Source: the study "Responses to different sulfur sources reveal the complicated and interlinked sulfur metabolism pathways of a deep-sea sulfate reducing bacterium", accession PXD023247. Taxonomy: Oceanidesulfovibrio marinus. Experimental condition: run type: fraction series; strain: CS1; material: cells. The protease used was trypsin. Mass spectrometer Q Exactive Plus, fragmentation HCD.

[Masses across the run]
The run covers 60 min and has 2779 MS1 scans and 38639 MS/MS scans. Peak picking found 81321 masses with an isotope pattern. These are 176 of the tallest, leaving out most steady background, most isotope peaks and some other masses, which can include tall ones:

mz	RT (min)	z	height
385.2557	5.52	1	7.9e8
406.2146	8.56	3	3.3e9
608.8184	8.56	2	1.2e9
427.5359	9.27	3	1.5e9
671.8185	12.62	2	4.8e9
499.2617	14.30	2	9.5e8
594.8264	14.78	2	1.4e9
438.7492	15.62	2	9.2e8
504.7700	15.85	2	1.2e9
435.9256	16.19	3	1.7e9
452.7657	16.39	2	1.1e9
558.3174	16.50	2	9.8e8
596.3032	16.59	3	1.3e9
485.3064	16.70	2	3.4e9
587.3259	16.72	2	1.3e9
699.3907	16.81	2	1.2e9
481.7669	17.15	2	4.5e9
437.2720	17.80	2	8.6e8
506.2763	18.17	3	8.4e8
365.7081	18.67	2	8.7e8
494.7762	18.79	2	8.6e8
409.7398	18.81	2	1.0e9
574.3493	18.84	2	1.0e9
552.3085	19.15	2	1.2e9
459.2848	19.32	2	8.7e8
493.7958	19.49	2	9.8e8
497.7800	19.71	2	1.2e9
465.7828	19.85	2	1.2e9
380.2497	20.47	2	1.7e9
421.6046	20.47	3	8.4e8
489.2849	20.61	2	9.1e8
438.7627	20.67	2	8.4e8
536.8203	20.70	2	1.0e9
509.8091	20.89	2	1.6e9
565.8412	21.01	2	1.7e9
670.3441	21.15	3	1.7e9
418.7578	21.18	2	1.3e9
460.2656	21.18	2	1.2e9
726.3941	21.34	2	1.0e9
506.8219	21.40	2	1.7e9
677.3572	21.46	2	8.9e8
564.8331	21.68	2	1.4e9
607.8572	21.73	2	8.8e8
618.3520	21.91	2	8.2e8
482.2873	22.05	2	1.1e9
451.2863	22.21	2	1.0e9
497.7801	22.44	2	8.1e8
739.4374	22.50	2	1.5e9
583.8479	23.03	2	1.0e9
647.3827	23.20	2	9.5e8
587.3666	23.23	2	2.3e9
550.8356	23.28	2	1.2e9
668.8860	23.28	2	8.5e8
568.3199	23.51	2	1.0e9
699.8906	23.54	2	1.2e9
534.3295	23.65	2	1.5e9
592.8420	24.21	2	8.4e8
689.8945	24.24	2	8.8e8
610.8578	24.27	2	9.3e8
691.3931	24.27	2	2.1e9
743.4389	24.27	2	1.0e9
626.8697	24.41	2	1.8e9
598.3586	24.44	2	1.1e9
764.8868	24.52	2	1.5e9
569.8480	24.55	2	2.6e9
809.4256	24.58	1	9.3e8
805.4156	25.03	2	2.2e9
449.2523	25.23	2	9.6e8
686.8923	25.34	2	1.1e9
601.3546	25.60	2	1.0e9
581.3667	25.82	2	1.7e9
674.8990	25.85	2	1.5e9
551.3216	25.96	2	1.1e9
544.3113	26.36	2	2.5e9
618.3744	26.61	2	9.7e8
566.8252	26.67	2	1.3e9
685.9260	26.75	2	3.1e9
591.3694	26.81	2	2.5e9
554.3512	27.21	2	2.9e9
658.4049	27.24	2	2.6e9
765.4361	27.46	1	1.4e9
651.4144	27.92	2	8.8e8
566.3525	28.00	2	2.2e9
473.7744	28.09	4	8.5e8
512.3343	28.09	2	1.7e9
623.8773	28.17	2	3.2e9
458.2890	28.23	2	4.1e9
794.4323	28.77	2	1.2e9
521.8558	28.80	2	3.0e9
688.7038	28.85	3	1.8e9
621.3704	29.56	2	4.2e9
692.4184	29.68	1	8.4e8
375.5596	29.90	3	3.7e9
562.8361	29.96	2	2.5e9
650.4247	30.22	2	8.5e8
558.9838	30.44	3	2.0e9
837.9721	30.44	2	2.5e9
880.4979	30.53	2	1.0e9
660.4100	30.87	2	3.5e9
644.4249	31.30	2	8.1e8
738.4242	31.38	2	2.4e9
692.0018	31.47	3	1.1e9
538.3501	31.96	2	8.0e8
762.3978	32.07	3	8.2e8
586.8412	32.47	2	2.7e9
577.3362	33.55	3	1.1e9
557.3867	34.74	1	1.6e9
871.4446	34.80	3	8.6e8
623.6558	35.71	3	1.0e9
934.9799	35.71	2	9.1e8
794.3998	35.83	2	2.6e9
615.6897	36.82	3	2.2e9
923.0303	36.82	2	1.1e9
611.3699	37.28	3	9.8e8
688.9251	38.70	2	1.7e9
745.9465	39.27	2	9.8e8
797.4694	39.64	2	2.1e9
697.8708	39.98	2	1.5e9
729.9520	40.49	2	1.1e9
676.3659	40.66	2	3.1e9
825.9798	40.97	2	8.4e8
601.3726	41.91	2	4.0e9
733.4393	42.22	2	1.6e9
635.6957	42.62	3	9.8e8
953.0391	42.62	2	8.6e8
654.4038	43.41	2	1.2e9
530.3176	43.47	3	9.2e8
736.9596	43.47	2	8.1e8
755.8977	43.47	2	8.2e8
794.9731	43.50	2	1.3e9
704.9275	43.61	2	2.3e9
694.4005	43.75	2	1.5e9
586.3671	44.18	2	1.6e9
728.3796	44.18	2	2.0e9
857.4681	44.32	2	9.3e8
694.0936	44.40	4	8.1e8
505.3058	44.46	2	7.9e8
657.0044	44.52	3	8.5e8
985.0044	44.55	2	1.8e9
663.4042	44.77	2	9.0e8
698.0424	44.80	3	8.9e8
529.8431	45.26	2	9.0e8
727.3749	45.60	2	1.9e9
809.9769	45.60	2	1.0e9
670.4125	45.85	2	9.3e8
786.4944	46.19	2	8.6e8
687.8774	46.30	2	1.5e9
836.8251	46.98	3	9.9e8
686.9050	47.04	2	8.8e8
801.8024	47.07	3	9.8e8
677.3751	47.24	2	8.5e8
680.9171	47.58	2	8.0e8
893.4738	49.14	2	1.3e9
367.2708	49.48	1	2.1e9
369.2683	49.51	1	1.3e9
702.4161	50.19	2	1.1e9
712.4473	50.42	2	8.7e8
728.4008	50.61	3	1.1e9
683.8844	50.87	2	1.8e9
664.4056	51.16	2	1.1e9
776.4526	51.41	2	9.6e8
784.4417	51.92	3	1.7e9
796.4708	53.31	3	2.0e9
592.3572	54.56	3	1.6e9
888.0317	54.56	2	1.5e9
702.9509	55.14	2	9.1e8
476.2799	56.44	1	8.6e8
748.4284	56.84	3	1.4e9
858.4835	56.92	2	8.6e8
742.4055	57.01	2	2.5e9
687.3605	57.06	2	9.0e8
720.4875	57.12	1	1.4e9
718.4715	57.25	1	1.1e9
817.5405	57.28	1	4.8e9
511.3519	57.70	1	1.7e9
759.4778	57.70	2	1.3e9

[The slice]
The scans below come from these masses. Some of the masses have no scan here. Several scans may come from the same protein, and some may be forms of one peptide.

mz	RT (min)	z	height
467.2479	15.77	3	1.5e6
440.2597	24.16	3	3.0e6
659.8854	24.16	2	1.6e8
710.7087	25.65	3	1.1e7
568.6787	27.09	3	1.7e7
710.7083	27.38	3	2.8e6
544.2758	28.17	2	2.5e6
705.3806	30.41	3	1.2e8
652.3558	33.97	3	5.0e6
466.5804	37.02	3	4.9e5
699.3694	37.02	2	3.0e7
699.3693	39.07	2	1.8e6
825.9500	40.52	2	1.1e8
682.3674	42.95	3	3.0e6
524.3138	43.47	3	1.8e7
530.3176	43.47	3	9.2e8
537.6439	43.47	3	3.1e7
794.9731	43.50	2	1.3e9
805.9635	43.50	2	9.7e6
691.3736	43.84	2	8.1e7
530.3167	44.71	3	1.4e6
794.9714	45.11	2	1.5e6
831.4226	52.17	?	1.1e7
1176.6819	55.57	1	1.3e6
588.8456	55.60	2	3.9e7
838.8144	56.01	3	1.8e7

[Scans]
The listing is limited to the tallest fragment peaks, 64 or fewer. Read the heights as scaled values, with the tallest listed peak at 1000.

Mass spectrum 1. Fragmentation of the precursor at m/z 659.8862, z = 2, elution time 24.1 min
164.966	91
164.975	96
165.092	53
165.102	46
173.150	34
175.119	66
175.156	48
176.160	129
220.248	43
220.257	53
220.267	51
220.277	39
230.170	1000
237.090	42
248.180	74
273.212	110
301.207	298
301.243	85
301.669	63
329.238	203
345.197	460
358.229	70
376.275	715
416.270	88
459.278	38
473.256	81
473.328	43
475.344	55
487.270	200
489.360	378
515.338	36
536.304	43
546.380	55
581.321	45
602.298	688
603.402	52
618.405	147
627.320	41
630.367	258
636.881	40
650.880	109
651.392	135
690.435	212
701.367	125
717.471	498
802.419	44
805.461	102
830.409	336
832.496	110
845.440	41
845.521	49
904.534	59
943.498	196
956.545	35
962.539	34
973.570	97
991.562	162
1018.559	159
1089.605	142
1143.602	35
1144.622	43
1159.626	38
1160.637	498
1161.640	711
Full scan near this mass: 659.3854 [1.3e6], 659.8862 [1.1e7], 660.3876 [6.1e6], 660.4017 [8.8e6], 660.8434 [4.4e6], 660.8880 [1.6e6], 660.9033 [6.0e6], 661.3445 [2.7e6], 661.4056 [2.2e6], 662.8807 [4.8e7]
Sequence: (+229.16)-AGEDVEIK(+229.16)
Confidence: high
Fragment annotation: 230.170 tag ion; 273.212 a1; 301.207 b1; 358.229 b2; 376.275 y1; 459.278 a3; 487.270 b3; 489.360 y2; 602.298 b4; 618.405 y3; 650.880 precursor-H2O++; 701.367 b5; 717.471 y4; 802.419 a6; 830.409 b6; 832.496 y5; 943.498 b7; 1018.559 y7

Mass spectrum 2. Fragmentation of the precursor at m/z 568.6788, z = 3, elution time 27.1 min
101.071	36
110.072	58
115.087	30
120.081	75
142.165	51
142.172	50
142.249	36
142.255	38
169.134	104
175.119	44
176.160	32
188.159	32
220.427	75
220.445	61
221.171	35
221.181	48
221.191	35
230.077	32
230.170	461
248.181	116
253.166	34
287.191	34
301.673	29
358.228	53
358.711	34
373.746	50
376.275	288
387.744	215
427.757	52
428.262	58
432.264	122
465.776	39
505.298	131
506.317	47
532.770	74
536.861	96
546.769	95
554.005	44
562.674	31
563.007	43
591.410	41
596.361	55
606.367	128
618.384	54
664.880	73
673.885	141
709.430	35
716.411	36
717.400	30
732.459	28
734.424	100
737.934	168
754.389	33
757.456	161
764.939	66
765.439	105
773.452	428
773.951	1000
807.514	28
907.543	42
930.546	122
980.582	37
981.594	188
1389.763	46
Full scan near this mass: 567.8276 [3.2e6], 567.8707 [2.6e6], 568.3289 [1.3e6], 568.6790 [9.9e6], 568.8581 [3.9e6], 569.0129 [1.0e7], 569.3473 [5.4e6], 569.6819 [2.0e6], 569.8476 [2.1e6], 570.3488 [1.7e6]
Sequence: (+229.16)-GAFIRPVQTEK(+229.16)
Confidence: high
Fragment annotation: 101.071 immonium Q; 120.081 immonium F; 230.170 tag ion; 253.166 y2++; 287.191 b1; 358.228 b2; 358.711 y4-H2O++; 376.275 y1; 387.744 b5++; 427.757 b6-NH3++; 465.776 y6++; 505.298 b3; 562.674 precursor-H2O+++; 563.007 precursor-NH3+++; 606.367 y3; 618.384 b4; 664.880 b10++; 709.430 y10++; 716.411 y4-H2O; 717.400 y4-NH3; 734.424 y4; 757.456 b5-NH3; 930.546 y6

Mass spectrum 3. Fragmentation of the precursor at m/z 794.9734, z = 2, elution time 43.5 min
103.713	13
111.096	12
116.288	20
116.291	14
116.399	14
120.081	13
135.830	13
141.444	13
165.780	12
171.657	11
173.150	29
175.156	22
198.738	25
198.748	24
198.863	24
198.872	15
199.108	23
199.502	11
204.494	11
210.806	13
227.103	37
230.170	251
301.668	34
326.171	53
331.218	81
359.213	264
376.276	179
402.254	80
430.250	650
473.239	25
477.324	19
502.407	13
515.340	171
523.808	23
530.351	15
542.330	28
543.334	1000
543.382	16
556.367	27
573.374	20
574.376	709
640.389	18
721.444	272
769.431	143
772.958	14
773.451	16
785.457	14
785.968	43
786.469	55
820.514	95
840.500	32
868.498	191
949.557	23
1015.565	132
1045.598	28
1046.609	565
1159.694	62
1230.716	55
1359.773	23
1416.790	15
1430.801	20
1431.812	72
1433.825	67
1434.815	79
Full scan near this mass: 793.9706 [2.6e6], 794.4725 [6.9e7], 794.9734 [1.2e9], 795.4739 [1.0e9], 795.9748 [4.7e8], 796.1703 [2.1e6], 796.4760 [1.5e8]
Sequence: (+229.16)-EALPEVFPTK(+229.16)
Confidence: high
Fragment annotation: 120.081 immonium F; 199.108 int PT; 227.103 int PE; 230.170 tag ion; 326.171 int PEV; 331.218 a1; 359.213 b1; 376.276 y1; 402.254 a2; 430.250 b2; 473.239 int PEVF; 477.324 y2; 515.340 a3; 523.808 y7++; 543.334 b3; 556.367 y3-H2O; 574.376 y3; 640.389 b4; 721.444 y4; 769.431 b5; 785.968 precursor-H2O++; 786.469 precursor-H2O++ M+1; 820.514 y5; 840.500 a6; 868.498 b6; 949.557 y6; 1015.565 b7; 1046.609 y7; 1159.694 y8

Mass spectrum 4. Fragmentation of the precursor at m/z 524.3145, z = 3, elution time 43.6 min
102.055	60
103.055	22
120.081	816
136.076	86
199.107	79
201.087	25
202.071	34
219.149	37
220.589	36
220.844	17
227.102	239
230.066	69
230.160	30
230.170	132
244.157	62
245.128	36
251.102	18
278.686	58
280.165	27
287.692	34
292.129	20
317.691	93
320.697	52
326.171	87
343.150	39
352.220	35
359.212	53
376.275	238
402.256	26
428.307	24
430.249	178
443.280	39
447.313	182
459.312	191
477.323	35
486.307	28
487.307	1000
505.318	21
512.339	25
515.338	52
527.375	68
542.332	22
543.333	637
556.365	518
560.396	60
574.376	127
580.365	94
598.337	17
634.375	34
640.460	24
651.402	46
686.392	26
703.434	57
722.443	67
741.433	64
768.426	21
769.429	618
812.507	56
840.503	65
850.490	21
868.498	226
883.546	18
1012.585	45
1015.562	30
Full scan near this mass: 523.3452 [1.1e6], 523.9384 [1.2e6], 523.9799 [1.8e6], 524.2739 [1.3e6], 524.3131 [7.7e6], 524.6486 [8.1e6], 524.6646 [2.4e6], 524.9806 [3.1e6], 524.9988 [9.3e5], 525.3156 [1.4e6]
Sequence: no reliable match

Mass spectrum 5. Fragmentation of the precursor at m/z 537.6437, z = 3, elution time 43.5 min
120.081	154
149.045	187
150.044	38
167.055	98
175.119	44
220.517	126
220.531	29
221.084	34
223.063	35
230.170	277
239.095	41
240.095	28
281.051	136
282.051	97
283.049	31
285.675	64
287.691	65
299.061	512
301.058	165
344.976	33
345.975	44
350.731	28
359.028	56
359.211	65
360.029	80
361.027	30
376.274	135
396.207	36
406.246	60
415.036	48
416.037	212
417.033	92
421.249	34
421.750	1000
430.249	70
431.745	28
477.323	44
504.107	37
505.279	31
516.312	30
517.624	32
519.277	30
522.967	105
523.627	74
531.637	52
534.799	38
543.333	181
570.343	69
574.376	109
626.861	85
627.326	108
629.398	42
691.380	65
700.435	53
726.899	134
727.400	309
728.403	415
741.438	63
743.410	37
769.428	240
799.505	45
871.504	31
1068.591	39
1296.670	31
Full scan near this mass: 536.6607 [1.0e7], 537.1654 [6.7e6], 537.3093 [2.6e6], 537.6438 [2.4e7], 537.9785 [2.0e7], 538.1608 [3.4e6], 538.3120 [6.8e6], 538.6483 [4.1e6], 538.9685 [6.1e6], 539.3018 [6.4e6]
Sequence: unidentified

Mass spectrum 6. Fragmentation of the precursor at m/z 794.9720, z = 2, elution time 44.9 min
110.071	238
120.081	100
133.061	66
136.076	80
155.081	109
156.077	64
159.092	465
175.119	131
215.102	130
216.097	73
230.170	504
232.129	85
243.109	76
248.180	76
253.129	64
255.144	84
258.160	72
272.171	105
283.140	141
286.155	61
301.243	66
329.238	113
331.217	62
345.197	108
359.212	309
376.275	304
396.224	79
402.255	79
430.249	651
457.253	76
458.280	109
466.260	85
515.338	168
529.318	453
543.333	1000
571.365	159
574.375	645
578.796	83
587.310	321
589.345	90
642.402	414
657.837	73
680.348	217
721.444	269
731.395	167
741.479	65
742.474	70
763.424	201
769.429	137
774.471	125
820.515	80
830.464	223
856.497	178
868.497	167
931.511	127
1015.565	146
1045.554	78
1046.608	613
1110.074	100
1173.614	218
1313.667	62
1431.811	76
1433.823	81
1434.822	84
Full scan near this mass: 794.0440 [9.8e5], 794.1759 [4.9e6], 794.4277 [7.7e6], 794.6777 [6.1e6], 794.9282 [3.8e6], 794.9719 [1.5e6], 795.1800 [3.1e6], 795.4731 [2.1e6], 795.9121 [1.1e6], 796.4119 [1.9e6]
Same precursor as scan 3. The peaks in common include that scan's b5, b6, b7, y1, y3, y4, y5 and y7.
Sequence: (+229.16)-EALPEVFPTK(+229.16)
Confidence: high
Fragment annotation: 120.081 immonium F; 230.170 tag ion; 331.217 a1; 359.212 b1; 376.275 y1; 402.255 a2; 430.249 b2; 515.338 a3; 543.333 b3; 574.375 y3; 721.444 y4; 769.429 b5; 820.515 y5; 868.497 b6; 1015.565 b7; 1046.608 y7
Apparently also in the isolation window: (+229.16)-DIAIVDTPGTNTLLAHHQEVTEGFIPR, charge 4, m/z 794.18; its peaks: 175.119 y1; 272.171 y2; 458.280 b2; 529.318 b3; 589.345 y5; 642.402 b4; 856.497 b6

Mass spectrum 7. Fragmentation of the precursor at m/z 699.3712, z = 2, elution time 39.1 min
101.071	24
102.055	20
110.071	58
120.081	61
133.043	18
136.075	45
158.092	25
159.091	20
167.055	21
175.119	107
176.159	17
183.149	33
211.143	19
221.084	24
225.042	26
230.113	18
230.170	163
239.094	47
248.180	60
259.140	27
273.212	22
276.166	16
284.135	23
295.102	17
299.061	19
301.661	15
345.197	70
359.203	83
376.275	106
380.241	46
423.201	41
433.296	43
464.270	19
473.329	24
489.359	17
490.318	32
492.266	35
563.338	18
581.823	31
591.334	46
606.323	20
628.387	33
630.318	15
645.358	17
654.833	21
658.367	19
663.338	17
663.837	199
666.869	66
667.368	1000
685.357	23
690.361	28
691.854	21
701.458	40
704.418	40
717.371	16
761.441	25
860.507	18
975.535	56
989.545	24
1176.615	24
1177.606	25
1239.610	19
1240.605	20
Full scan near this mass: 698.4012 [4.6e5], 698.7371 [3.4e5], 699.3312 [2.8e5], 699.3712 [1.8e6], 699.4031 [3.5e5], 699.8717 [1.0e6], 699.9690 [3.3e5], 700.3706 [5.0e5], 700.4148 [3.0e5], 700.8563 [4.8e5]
Sequence: (+229.16)-DFVLGVDM(+15.99)TR
Confidence: high
Fragment annotation: 120.081 immonium F; 158.092 y1-NH3; 175.119 y1; 230.170 tag ion; 259.140 y2-NH3; 276.166 y2; 345.197 b1; 359.203 y3-CH4SO; 423.201 y3; 464.270 a2; 492.266 b2; 563.338 a3; 591.334 b3; 630.318 y6-CH4SO; 667.368 precursor-CH4SO++; 690.361 precursor-H2O++; 704.418 b4; 761.441 b5; 860.507 b6; 975.535 b7; 989.545 y9-CH4SO

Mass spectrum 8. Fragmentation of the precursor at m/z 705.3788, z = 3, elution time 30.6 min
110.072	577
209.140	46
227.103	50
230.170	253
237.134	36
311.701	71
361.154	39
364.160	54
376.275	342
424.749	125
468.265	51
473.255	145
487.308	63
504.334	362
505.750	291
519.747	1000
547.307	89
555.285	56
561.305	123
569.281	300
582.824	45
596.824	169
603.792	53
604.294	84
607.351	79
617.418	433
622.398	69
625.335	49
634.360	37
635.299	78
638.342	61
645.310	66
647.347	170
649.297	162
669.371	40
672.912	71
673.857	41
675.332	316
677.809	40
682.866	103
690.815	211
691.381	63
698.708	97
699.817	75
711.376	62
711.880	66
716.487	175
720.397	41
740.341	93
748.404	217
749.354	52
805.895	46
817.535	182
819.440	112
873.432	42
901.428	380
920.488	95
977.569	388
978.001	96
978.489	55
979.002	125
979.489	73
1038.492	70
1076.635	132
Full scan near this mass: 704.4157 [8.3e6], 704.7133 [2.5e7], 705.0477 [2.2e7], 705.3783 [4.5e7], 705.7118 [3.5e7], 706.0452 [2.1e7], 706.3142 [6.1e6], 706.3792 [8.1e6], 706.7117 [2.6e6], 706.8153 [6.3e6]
Sequence: (+229.16)-QDMAPEHVC(+57.02)TVLQK(+229.16)
Confidence: high
Fragment annotation: 110.072 immonium H; 209.140 int HV-CO; 227.103 int PE; 230.170 tag ion; 237.134 int HV; 361.154 int VC(+57.02)T; 364.160 int PEH; 376.275 y1; 473.255 b2; 487.308 y2-NH3; 504.334 y2; 519.747 b7++; 569.281 b8++; 604.294 b3; 607.351 y8++; 617.418 y3; 649.297 b9++; 675.332 b4; 690.815 b10-H2O++; 699.817 b10++; 711.880 y10-NH3++; 716.487 y4; 720.397 y10++; 749.354 b11++; 805.895 b12++; 817.535 y5; 873.432 a6; 901.428 b6; 977.569 y6; 1038.492 b7; 1076.635 y7

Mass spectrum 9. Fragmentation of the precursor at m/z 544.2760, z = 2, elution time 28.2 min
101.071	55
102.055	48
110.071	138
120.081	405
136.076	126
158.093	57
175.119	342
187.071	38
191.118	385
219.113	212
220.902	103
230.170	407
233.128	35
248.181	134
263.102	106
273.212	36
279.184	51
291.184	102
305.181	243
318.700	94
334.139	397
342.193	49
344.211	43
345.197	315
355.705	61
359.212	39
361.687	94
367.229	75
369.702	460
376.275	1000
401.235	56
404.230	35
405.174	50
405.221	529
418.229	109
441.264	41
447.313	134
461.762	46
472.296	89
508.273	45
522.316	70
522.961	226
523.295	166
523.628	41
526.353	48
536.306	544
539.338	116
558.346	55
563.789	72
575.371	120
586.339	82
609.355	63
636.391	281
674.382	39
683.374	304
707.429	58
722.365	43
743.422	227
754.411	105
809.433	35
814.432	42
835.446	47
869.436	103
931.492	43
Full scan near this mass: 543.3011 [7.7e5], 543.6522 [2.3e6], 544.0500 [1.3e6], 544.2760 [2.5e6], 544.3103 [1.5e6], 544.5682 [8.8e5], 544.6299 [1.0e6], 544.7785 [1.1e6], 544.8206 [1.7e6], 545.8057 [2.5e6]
Sequence: AFDAFC(+57.02)K(+229.16)
Confidence: high
Fragment annotation: 120.081 immonium F; 191.118 a2; 219.113 b2; 230.170 tag ion; 334.139 b3; 376.275 y1; 405.174 b4; 536.306 y2; 683.374 y3; 754.411 y4; 869.436 y5

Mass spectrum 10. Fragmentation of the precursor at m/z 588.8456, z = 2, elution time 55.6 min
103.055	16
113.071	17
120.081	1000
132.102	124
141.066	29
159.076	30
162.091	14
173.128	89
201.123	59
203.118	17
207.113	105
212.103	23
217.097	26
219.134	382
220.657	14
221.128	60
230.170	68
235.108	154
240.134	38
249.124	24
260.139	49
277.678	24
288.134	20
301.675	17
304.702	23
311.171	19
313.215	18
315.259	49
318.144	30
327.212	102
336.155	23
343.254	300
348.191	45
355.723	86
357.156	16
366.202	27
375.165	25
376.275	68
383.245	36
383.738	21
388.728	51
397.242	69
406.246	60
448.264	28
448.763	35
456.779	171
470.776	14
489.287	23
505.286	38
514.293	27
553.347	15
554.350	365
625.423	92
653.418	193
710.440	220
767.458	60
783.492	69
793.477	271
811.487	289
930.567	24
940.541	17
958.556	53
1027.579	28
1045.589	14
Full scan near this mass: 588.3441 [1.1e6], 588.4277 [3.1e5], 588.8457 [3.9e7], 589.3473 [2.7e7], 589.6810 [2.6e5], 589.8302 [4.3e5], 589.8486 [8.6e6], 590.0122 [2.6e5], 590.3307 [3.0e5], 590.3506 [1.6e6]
Sequence: (+229.16)-LPNVGTFSL
Confidence: high
Fragment annotation: 120.081 immonium F; 132.102 y1; 141.066 int GT-H2O; 159.076 int GT; 201.123 y2-H2O; 207.113 int FS-CO; 212.103 int PN; 217.097 int FS-H2O; 219.134 y2; 221.128 int TF-CO; 230.170 tag ion; 235.108 int FS; 249.124 int TF; 311.171 int PNV; 315.259 a1; 318.144 int TFS-H2O; 336.155 int TFS; 343.254 b1; 348.191 y3-H2O; 366.202 y3; 554.350 b3; 625.423 a4; 653.418 b4; 710.440 b5; 783.492 a6; 793.477 b6-H2O; 811.487 b6; 930.567 a7; 940.541 b7-H2O; 958.556 b7; 1027.579 b8-H2O; 1045.589 b8

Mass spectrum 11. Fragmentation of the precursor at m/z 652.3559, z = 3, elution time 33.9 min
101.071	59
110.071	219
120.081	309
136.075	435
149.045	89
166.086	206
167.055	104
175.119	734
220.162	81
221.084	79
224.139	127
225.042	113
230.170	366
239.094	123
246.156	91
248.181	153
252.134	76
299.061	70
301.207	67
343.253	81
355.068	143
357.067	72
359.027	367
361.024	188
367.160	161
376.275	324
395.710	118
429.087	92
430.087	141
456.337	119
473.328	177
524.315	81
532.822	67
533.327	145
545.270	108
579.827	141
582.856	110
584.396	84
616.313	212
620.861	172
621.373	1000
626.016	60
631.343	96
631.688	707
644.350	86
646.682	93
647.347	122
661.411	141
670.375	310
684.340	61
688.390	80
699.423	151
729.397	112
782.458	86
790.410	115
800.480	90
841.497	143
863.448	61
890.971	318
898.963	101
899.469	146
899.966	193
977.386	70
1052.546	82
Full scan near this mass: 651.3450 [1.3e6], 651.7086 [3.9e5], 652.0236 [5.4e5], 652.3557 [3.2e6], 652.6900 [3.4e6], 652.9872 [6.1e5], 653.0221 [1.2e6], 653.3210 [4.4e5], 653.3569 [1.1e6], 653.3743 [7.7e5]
Sequence: (+229.16)-AAEDLANQVLRPASDR
Confidence: medium
Fragment annotation: 101.071 immonium Q; 175.119 y1; 230.170 tag ion; 301.207 b1; 545.270 y5; 616.313 b4; 646.682 precursor-NH3+++; 670.375 y12++; 684.340 y6-NH3; 729.397 b5; 890.971 b15++

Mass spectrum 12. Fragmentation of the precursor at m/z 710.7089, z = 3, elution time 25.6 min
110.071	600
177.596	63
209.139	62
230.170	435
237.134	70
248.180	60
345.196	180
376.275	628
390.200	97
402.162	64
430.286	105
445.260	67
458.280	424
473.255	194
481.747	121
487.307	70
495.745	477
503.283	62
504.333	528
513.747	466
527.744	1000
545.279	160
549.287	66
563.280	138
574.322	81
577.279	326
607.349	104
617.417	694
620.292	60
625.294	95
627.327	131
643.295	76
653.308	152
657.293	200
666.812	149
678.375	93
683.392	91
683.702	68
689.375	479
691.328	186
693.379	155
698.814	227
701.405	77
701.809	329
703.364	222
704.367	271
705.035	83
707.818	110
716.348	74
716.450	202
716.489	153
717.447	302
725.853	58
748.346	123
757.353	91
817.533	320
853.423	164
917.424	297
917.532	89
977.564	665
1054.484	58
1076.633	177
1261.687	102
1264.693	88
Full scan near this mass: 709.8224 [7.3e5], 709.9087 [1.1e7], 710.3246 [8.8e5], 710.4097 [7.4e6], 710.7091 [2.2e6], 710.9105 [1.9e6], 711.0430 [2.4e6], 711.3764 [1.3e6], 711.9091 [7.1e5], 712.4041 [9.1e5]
Compared with scan 8, this peptide measures about 15.99 Da heavier. Shared peaks include scan 8's y1, y2, y3, y4, y5, y6, y7 and y8++. Shifted by that mass, divided by the ion's charge: scan 8's b3 to 620.292, b4 to 691.328, b6 to 917.424, b7 to 1054.484, b7++ to 527.744.
Sequence: (+229.16)-QDM(+15.99)APEHVC(+57.02)TVLQK(+229.16)
Confidence: high
Fragment annotation: 110.071 immonium H; 209.139 int HV-CO; 230.170 tag ion; 237.134 int HV; 376.275 y1; 445.260 a2; 473.255 b2; 487.307 y2-NH3; 504.333 y2; 527.744 b7++; 577.279 b8++; 607.349 y8++; 617.417 y3; 620.292 b3; 627.327 b4-CH4SO; 657.293 b9++; 689.375 precursor-CH4SO+++; 691.328 b4; 698.814 b10-H2O++; 705.035 precursor-NH3+++; 707.818 b10++; 716.489 y4; 748.346 b11-H2O++; 757.353 b11++; 817.533 y5; 853.423 b6-CH4SO; 917.424 b6; 977.564 y6; 1054.484 b7; 1076.633 y7

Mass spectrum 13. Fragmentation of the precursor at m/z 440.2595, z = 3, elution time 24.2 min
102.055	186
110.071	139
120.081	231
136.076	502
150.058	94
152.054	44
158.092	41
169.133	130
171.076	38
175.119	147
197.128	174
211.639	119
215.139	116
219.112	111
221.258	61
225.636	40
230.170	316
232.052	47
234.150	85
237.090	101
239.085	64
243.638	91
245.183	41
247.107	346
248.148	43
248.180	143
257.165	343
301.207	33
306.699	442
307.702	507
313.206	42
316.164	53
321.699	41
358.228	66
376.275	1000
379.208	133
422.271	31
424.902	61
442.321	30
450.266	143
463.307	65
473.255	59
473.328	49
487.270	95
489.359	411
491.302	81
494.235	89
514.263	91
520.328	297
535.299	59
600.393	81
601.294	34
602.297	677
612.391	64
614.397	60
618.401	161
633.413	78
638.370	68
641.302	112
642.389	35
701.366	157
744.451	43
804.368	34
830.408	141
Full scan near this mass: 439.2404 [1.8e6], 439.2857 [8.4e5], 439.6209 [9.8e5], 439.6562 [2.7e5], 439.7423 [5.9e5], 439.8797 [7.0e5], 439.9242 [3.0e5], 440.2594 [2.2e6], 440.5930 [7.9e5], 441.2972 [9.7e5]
The same neutral mass as scan 1, at another charge and at about the same time. Recurring here: that scan's b2, b3, b4, b5, b6, y1, y2 and y3.
Sequence: (+229.16)-AGEDVEIK(+229.16)
Confidence: high
Fragment annotation: 102.055 immonium E; 230.170 tag ion; 245.183 y2++; 301.207 b1; 358.228 b2; 376.275 y1; 487.270 b3; 489.359 y2; 600.393 y3-H2O; 602.297 b4; 618.401 y3; 701.366 b5; 830.408 b6

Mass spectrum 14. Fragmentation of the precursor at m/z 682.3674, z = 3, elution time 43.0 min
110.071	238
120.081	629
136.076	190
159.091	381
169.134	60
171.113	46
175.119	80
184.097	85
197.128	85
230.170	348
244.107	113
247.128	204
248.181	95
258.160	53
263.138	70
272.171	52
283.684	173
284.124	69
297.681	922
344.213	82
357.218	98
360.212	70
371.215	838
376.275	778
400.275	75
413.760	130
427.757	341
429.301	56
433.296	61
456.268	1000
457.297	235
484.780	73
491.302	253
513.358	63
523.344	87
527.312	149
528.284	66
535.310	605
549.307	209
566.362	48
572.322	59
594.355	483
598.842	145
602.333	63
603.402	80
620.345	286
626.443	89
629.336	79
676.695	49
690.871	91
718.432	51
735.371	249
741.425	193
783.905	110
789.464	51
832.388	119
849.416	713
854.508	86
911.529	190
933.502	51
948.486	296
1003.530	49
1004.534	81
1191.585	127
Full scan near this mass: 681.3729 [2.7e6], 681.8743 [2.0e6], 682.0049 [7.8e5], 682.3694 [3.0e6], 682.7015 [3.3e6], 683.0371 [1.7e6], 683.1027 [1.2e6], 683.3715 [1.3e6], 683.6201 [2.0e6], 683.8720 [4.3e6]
Sequence: (+229.16)-NIHFLGWVNDEDK(+229.16)
Confidence: high
Fragment annotation: 110.071 immonium H; 120.081 immonium F; 159.091 immonium W; 171.113 int LG; 230.170 tag ion; 244.107 int GW; 297.681 b3++; 344.213 b1; 371.215 b4++; 376.275 y1; 427.757 b5++; 429.301 a2; 456.268 b6++; 457.297 b2; 491.302 y2; 549.307 b7++; 566.362 a3; 594.355 b3; 598.842 b8++; 602.333 y3-H2O; 620.345 y3; 676.695 precursor-NH3+++; 735.371 y4; 741.425 b4; 832.388 y5-NH3; 849.416 y5; 854.508 b5; 911.529 b6; 948.486 y6; 1191.585 y8

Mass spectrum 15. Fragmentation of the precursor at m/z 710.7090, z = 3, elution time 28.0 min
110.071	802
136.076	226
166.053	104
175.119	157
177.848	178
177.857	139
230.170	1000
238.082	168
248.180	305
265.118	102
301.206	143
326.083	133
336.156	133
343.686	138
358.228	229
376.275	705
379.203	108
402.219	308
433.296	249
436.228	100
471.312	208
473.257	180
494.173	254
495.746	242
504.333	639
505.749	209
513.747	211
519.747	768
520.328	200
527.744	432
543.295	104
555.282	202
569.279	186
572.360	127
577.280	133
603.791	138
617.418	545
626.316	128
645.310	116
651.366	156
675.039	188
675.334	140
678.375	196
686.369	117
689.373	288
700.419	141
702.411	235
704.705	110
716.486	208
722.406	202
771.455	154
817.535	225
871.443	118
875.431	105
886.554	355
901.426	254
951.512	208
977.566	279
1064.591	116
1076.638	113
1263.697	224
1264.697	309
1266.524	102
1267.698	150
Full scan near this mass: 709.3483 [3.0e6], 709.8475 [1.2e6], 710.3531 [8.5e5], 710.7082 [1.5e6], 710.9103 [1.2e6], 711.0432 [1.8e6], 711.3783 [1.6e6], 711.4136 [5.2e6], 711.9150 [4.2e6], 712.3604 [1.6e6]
The same precursor as scan 12, but 2 min later. Recurring here: scan 12's b8++, y1, y2, y3, y4, y5, y6 and y7.
Sequence: (+229.16)-QDM(+15.99)APEHVC(+57.02)TVLQK(+229.16)
Confidence: medium
Also possible: (+229.16)-QDMAPEH(+15.99)VC(+57.02)TVLQK(+229.16) [very low]
Fragment annotation for the leading candidate: 110.071 immonium H; 230.170 tag ion; 358.228 b1; 376.275 y1; 473.257 b2; 504.333 y2; 527.744 b7++; 577.280 b8++; 617.418 y3; 689.373 precursor-CH4SO+++; 704.705 precursor-H2O+++; 716.486 y4; 817.535 y5; 977.566 y6; 1076.638 y7
Apparently also in the isolation window: (+229.16)-GALTQAMGSK(+229.16), charge 2, m/z 711.41; its peaks: 471.312 b3; 520.328 y3; 572.360 b4; 651.366 y4; 700.419 b5; 722.406 y5; 771.455 b6; 951.512 y7; 1064.591 y8

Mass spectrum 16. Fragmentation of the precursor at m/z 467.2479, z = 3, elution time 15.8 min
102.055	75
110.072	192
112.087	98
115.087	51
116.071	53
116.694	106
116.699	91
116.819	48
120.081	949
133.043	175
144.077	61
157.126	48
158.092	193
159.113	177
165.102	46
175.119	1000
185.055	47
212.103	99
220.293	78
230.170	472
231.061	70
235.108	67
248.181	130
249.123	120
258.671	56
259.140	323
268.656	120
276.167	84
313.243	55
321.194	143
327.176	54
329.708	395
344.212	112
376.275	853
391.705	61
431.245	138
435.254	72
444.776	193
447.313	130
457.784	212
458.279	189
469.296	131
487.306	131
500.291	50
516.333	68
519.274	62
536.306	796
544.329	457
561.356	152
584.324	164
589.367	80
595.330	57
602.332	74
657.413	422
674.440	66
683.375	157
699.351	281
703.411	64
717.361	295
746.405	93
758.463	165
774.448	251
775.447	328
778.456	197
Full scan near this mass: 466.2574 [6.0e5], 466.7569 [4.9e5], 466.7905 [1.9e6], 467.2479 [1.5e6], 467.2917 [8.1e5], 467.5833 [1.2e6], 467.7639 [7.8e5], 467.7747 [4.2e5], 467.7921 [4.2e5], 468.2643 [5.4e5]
Sequence: EK(+229.16)DDFC(+57.02)K(+229.16)
Confidence: high
Fragment annotation: 102.055 a1; 120.081 immonium F; 133.043 immonium C(cam); 230.170 tag ion; 268.656 y2++; 376.275 y1; 469.296 b2-H2O; 487.306 b2; 519.274 y2-NH3; 536.306 y2; 584.324 b3-H2O; 602.332 b3; 683.375 y3; 699.351 b4-H2O; 717.361 b4

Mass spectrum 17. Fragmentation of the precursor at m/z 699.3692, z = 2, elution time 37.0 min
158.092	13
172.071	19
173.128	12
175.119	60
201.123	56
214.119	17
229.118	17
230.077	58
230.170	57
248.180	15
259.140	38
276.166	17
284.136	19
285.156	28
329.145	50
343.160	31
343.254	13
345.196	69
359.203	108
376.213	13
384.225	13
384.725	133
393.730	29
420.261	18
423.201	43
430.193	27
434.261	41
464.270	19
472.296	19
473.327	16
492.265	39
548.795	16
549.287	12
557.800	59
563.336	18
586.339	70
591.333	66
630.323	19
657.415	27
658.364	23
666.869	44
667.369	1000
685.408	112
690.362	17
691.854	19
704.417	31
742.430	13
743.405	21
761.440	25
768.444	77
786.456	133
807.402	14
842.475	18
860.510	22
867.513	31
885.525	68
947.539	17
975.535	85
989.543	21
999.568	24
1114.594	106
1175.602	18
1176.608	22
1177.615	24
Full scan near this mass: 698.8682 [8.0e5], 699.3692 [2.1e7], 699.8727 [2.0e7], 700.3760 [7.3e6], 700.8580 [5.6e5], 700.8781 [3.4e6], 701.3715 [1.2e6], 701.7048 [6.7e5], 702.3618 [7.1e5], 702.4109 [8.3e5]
Same precursor as scan 7, but 2 min earlier. The peaks in common include scan 7's b3, b4, b5, b6, b7, y1, y2 and y3.
Sequence: (+229.16)-DFVLGVDM(+15.99)TR
Confidence: high
Fragment annotation: 158.092 y1-NH3; 175.119 y1; 230.170 tag ion; 259.140 y2-NH3; 276.166 y2; 345.196 b1; 359.203 y3-CH4SO; 423.201 y3; 464.270 a2; 492.265 b2; 563.336 a3; 591.333 b3; 630.323 y6-CH4SO; 667.369 precursor-CH4SO++; 690.362 precursor-H2O++; 704.417 b4; 743.405 y7-CH4SO; 761.440 b5; 807.402 y7; 842.475 y8-CH4SO; 860.510 b6; 947.539 a7; 975.535 b7; 989.543 y9-CH4SO

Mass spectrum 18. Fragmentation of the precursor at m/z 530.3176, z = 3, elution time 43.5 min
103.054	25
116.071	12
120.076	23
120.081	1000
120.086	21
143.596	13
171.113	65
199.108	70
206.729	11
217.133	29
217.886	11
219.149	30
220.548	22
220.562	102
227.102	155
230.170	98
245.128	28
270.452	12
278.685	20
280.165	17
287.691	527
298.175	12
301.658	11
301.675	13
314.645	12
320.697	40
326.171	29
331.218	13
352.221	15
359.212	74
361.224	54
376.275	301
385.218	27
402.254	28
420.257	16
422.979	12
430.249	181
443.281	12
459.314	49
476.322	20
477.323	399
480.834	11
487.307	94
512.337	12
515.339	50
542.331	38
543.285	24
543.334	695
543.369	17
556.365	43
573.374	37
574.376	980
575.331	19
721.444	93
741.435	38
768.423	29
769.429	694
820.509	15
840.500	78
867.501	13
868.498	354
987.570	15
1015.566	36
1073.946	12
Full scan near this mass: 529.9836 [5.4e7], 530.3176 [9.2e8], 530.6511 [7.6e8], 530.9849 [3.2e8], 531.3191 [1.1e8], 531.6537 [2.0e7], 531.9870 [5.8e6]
Same neutral mass as scan 3, at another charge and at about the same time. The peaks in common include scan 3's b5, b6, b7, y1, y2, y3, y4 and y5.
Sequence: (+229.16)-EALPEVFPTK(+229.16)
Confidence: high
Fragment annotation: 120.081 immonium F; 171.113 int PT-CO; 199.108 int PT; 217.133 int FP-CO; 227.102 int PE; 230.170 tag ion; 245.128 int FP; 278.685 y3-H2O++; 287.691 y3++; 326.171 int PEV; 331.218 a1; 352.221 y4-H2O++; 359.212 b1; 361.224 y4++; 376.275 y1; 402.254 a2; 430.249 b2; 459.314 y2-H2O; 477.323 y2; 515.339 a3; 543.334 b3; 556.365 y3-H2O; 574.376 y3; 721.444 y4; 741.435 a5; 769.429 b5; 820.509 y5; 840.500 a6; 868.498 b6; 987.570 a7; 1015.566 b7

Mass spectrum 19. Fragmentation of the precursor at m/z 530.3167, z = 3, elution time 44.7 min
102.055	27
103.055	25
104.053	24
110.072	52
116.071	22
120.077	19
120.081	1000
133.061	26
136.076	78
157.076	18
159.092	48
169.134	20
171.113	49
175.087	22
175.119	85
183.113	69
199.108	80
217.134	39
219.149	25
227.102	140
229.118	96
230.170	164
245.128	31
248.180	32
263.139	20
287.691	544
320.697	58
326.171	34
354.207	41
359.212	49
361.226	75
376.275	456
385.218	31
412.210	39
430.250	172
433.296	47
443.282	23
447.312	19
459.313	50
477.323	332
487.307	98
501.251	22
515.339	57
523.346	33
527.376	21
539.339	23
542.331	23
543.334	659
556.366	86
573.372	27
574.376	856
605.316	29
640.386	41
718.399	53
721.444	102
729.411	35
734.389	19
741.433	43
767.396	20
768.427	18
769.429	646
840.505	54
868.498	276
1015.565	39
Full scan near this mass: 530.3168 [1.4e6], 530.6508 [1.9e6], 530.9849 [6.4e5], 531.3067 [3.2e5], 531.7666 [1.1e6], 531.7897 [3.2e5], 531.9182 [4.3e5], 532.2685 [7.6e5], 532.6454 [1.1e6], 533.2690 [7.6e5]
Same neutral mass as scan 6, at another charge and at about the same time. The peaks in common include scan 6's b2, b3, b5, b6, b7, y1, y3 and y4.
Sequence: (+229.16)-EALPEVFPTK(+229.16)
Confidence: high
Fragment annotation: 102.055 immonium E; 120.081 immonium F; 171.113 int PT-CO; 199.108 int PT; 217.134 int FP-CO; 227.102 int PE; 229.118 int EV; 230.170 tag ion; 245.128 int FP; 287.691 y3++; 326.171 int PEV; 359.212 b1; 361.226 y4++; 376.275 y1; 430.250 b2; 459.313 y2-H2O; 477.323 y2; 515.339 a3; 543.334 b3; 556.366 y3-H2O; 574.376 y3; 640.386 b4; 721.444 y4; 741.433 a5; 769.429 b5; 840.505 a6; 868.498 b6; 1015.565 b7

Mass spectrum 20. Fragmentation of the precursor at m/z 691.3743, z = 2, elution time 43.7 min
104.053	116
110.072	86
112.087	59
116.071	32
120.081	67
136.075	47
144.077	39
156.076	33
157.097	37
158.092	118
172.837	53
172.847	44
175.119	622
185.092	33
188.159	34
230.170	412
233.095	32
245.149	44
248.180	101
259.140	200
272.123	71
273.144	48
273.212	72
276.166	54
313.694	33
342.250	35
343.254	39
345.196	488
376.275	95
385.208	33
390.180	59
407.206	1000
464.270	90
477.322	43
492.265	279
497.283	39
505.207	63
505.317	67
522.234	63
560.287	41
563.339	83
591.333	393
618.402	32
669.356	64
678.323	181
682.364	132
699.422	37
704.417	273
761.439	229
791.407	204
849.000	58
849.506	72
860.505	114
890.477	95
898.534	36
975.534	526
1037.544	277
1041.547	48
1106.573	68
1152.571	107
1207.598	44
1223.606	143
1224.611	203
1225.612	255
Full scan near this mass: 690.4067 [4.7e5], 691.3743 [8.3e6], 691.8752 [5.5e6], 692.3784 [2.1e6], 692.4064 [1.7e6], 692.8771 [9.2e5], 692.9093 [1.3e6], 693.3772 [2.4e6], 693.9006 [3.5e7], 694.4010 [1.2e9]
Against scan 17, this peptide measures about 15.99 Da lighter. Recurring here: scan 17's b2, b3, b4, b5, b6, b7, y1 and y2. Shifted by that mass: that scan's y3 to 407.206, y7 to 791.407.
Sequence: (+229.16)-DFVLGVDMTR
Confidence: high
Fragment annotation: 104.053 immonium M; 112.087 immonium R-NH3; 120.081 immonium F; 157.097 int GV; 158.092 y1-NH3; 175.119 y1; 230.170 tag ion; 233.095 int MT; 259.140 y2-NH3; 272.123 int GVD; 276.166 y2; 345.196 b1; 385.208 int LGVD; 390.180 y3-NH3; 407.206 y3; 464.270 a2; 492.265 b2; 505.207 y4-NH3; 522.234 y4; 563.339 a3; 591.333 b3; 678.323 y6; 682.364 precursor-H2O++; 704.417 b4; 761.439 b5; 791.407 y7; 860.505 b6; 890.477 y8; 975.534 b7; 1037.544 y9; 1106.573 b8

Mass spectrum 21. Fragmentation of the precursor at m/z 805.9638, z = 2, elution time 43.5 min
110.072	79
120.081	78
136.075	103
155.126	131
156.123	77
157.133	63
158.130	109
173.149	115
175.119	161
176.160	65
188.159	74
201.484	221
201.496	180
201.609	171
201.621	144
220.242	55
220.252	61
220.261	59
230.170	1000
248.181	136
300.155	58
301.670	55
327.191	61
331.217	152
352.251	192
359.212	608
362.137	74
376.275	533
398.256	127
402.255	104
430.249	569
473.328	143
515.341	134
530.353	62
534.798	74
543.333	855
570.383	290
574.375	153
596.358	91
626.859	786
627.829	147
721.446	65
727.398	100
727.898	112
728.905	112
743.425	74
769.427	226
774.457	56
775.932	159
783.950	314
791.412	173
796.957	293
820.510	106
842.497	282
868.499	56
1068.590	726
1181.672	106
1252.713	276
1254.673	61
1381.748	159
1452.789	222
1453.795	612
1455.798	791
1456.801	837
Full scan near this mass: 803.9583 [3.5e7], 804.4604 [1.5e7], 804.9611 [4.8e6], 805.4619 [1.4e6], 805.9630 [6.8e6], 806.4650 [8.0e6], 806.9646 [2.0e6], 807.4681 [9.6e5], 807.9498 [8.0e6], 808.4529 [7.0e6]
Relative to scan 3, the neutral mass is about 21.98 Da heavier. Shared peaks include that scan's b1, b2, b3, y1, y3, y4 and y5. Moved by the same mass, divided by the ion's charge: scan 3's b5 to 791.412, y7 to 1068.590, y7++ to 534.798, y8 to 1181.672.
Sequence: (+229.16)-EALPEVFPTK(+229.16) with a sodium ion in place of a proton (+21.982 Da); the site is not settled
Confidence: fairly high
Fragment annotation: 120.081 immonium F; 230.170 tag ion; 331.217 a1; 359.212 b1; 376.275 y1; 402.255 a2; 430.249 b2; 515.341 a3; 534.798 y7++; 543.333 b3; 574.375 y3; 626.859 y9++; 721.446 y4; 791.412 b5; 796.957 precursor-H2O++; 820.510 y5; 1068.590 y7; 1181.672 y8; 1252.713 y9

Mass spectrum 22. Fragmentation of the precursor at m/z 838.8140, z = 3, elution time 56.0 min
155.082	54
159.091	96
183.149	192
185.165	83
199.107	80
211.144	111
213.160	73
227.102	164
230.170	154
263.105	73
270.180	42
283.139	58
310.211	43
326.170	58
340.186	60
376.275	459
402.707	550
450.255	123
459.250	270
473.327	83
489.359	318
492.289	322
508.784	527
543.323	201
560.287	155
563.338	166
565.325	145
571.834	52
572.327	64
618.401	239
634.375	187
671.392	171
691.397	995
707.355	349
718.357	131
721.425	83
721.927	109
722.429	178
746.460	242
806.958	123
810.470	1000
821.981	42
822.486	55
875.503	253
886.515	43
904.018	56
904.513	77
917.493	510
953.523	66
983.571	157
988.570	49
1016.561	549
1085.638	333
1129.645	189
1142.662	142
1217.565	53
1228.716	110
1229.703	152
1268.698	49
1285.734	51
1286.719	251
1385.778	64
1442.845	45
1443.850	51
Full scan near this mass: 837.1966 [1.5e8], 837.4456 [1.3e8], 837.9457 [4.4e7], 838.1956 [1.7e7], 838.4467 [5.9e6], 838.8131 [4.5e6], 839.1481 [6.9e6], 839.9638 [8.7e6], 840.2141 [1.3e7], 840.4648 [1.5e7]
Sequence: (+229.16)-NTDFPIVIVGSGPIEQELK(+229.16)
Confidence: high
Fragment annotation: 230.170 tag ion; 270.180 int IVG; 310.211 int PIV; 340.186 int PIE; 376.275 y1; 489.359 y2; 543.323 y7++; 560.287 b3; 571.834 y8++; 618.401 y3; 707.355 b4; 746.460 y4; 875.503 y5; 917.493 b6; 988.570 a7; 1016.561 b7; 1085.638 y7; 1129.645 b8; 1142.662 y8; 1228.716 b9; 1229.703 y9; 1268.698 b10-NH3; 1285.734 b10; 1286.719 y10; 1385.778 y11

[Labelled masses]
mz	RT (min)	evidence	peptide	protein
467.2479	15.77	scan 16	EK(+229.16)DDFC(+57.02)K(+229.16)	grpE
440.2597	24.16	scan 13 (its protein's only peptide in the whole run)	(+229.16)-AGEDVEIK(+229.16)	C4-dicarboxylate ABC transporter (A0A6P1ZQR8) (rests on one peptide)
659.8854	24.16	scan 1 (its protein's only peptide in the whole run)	(+229.16)-AGEDVEIK(+229.16)	C4-dicarboxylate ABC transporter (A0A6P1ZQR8) (rests on one peptide)
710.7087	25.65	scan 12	(+229.16)-QDM(+15.99)APEHVC(+57.02)TVLQK(+229.16)	grpE
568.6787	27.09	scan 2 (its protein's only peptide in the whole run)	(+229.16)-GAFIRPVQTEK(+229.16)	SPOR domain-containing protein (A0A6P1ZKP9) (rests on one peptide)
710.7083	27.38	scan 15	(+229.16)-QDM(+15.99)APEHVC(+57.02)TVLQK(+229.16) (site uncertain)	grpE
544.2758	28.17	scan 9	AFDAFC(+57.02)K(+229.16)	HU family DNA-binding protein (A0A6P1ZEN4)
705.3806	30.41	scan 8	(+229.16)-QDMAPEHVC(+57.02)TVLQK(+229.16)	grpE
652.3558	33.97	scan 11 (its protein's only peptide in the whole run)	(+229.16)-AAEDLANQVLRPASDR (uncertain)	tRNA nucleotidyltransferase (A0ABX6NCB1), if the peptide is right (rests on one peptide)
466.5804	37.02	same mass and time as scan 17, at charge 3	(+229.16)-DFVLGVDM(+15.99)TR	grpE
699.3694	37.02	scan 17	(+229.16)-DFVLGVDM(+15.99)TR	grpE
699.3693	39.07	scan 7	(+229.16)-DFVLGVDM(+15.99)TR	grpE
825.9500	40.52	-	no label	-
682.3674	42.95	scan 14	(+229.16)-NIHFLGWVNDEDK(+229.16)	Glycosyl transferase family 1 (A0A6P1ZLA4)
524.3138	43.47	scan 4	no label	-
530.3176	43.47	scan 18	(+229.16)-EALPEVFPTK(+229.16)	HU family DNA-binding protein (A0A6P1ZEN4)
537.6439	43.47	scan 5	no label	-
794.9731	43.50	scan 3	(+229.16)-EALPEVFPTK(+229.16)	HU family DNA-binding protein (A0A6P1ZEN4)
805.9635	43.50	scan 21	(+229.16)-EALPEVFPTK(+229.16) with a sodium ion in place of a proton (+21.982 Da); the site is not settled	HU family DNA-binding protein (A0A6P1ZEN4)
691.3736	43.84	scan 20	(+229.16)-DFVLGVDMTR	grpE
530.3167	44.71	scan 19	(+229.16)-EALPEVFPTK(+229.16)	HU family DNA-binding protein (A0A6P1ZEN4)
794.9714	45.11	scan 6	(+229.16)-EALPEVFPTK(+229.16)	HU family DNA-binding protein (A0A6P1ZEN4)
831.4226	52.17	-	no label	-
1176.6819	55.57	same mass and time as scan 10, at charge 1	(+229.16)-LPNVGTFSL	HU family DNA-binding protein (A0A6P1ZEN4)
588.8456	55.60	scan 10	(+229.16)-LPNVGTFSL	HU family DNA-binding protein (A0A6P1ZEN4)
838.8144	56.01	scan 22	(+229.16)-NTDFPIVIVGSGPIEQELK(+229.16)	Glycosyl transferase family 1 (A0A6P1ZLA4)

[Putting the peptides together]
- Scans 3, 6, 9, 10, 18, 19 and 21: 3 peptides of HU family DNA-binding protein (DQK91_13840, A0A6P1ZEN4). These scans cover residues 13-22, 28-34 and 48-56 of its 95 residues.
- Scans 7, 8, 12, 15, 16, 17 and 20: 3 peptides of Protein GrpE (grpE, A0A6P1ZE22). These scans cover residues 78-84, 116-125 and 161-174 of its 195 residues.
- Scans 14 and 22: 2 peptides of Glycosyl transferase family 1 (DQK91_05455, A0A6P1ZLA4). These scans cover residues 216-234 and 244-256 of its 368 residues.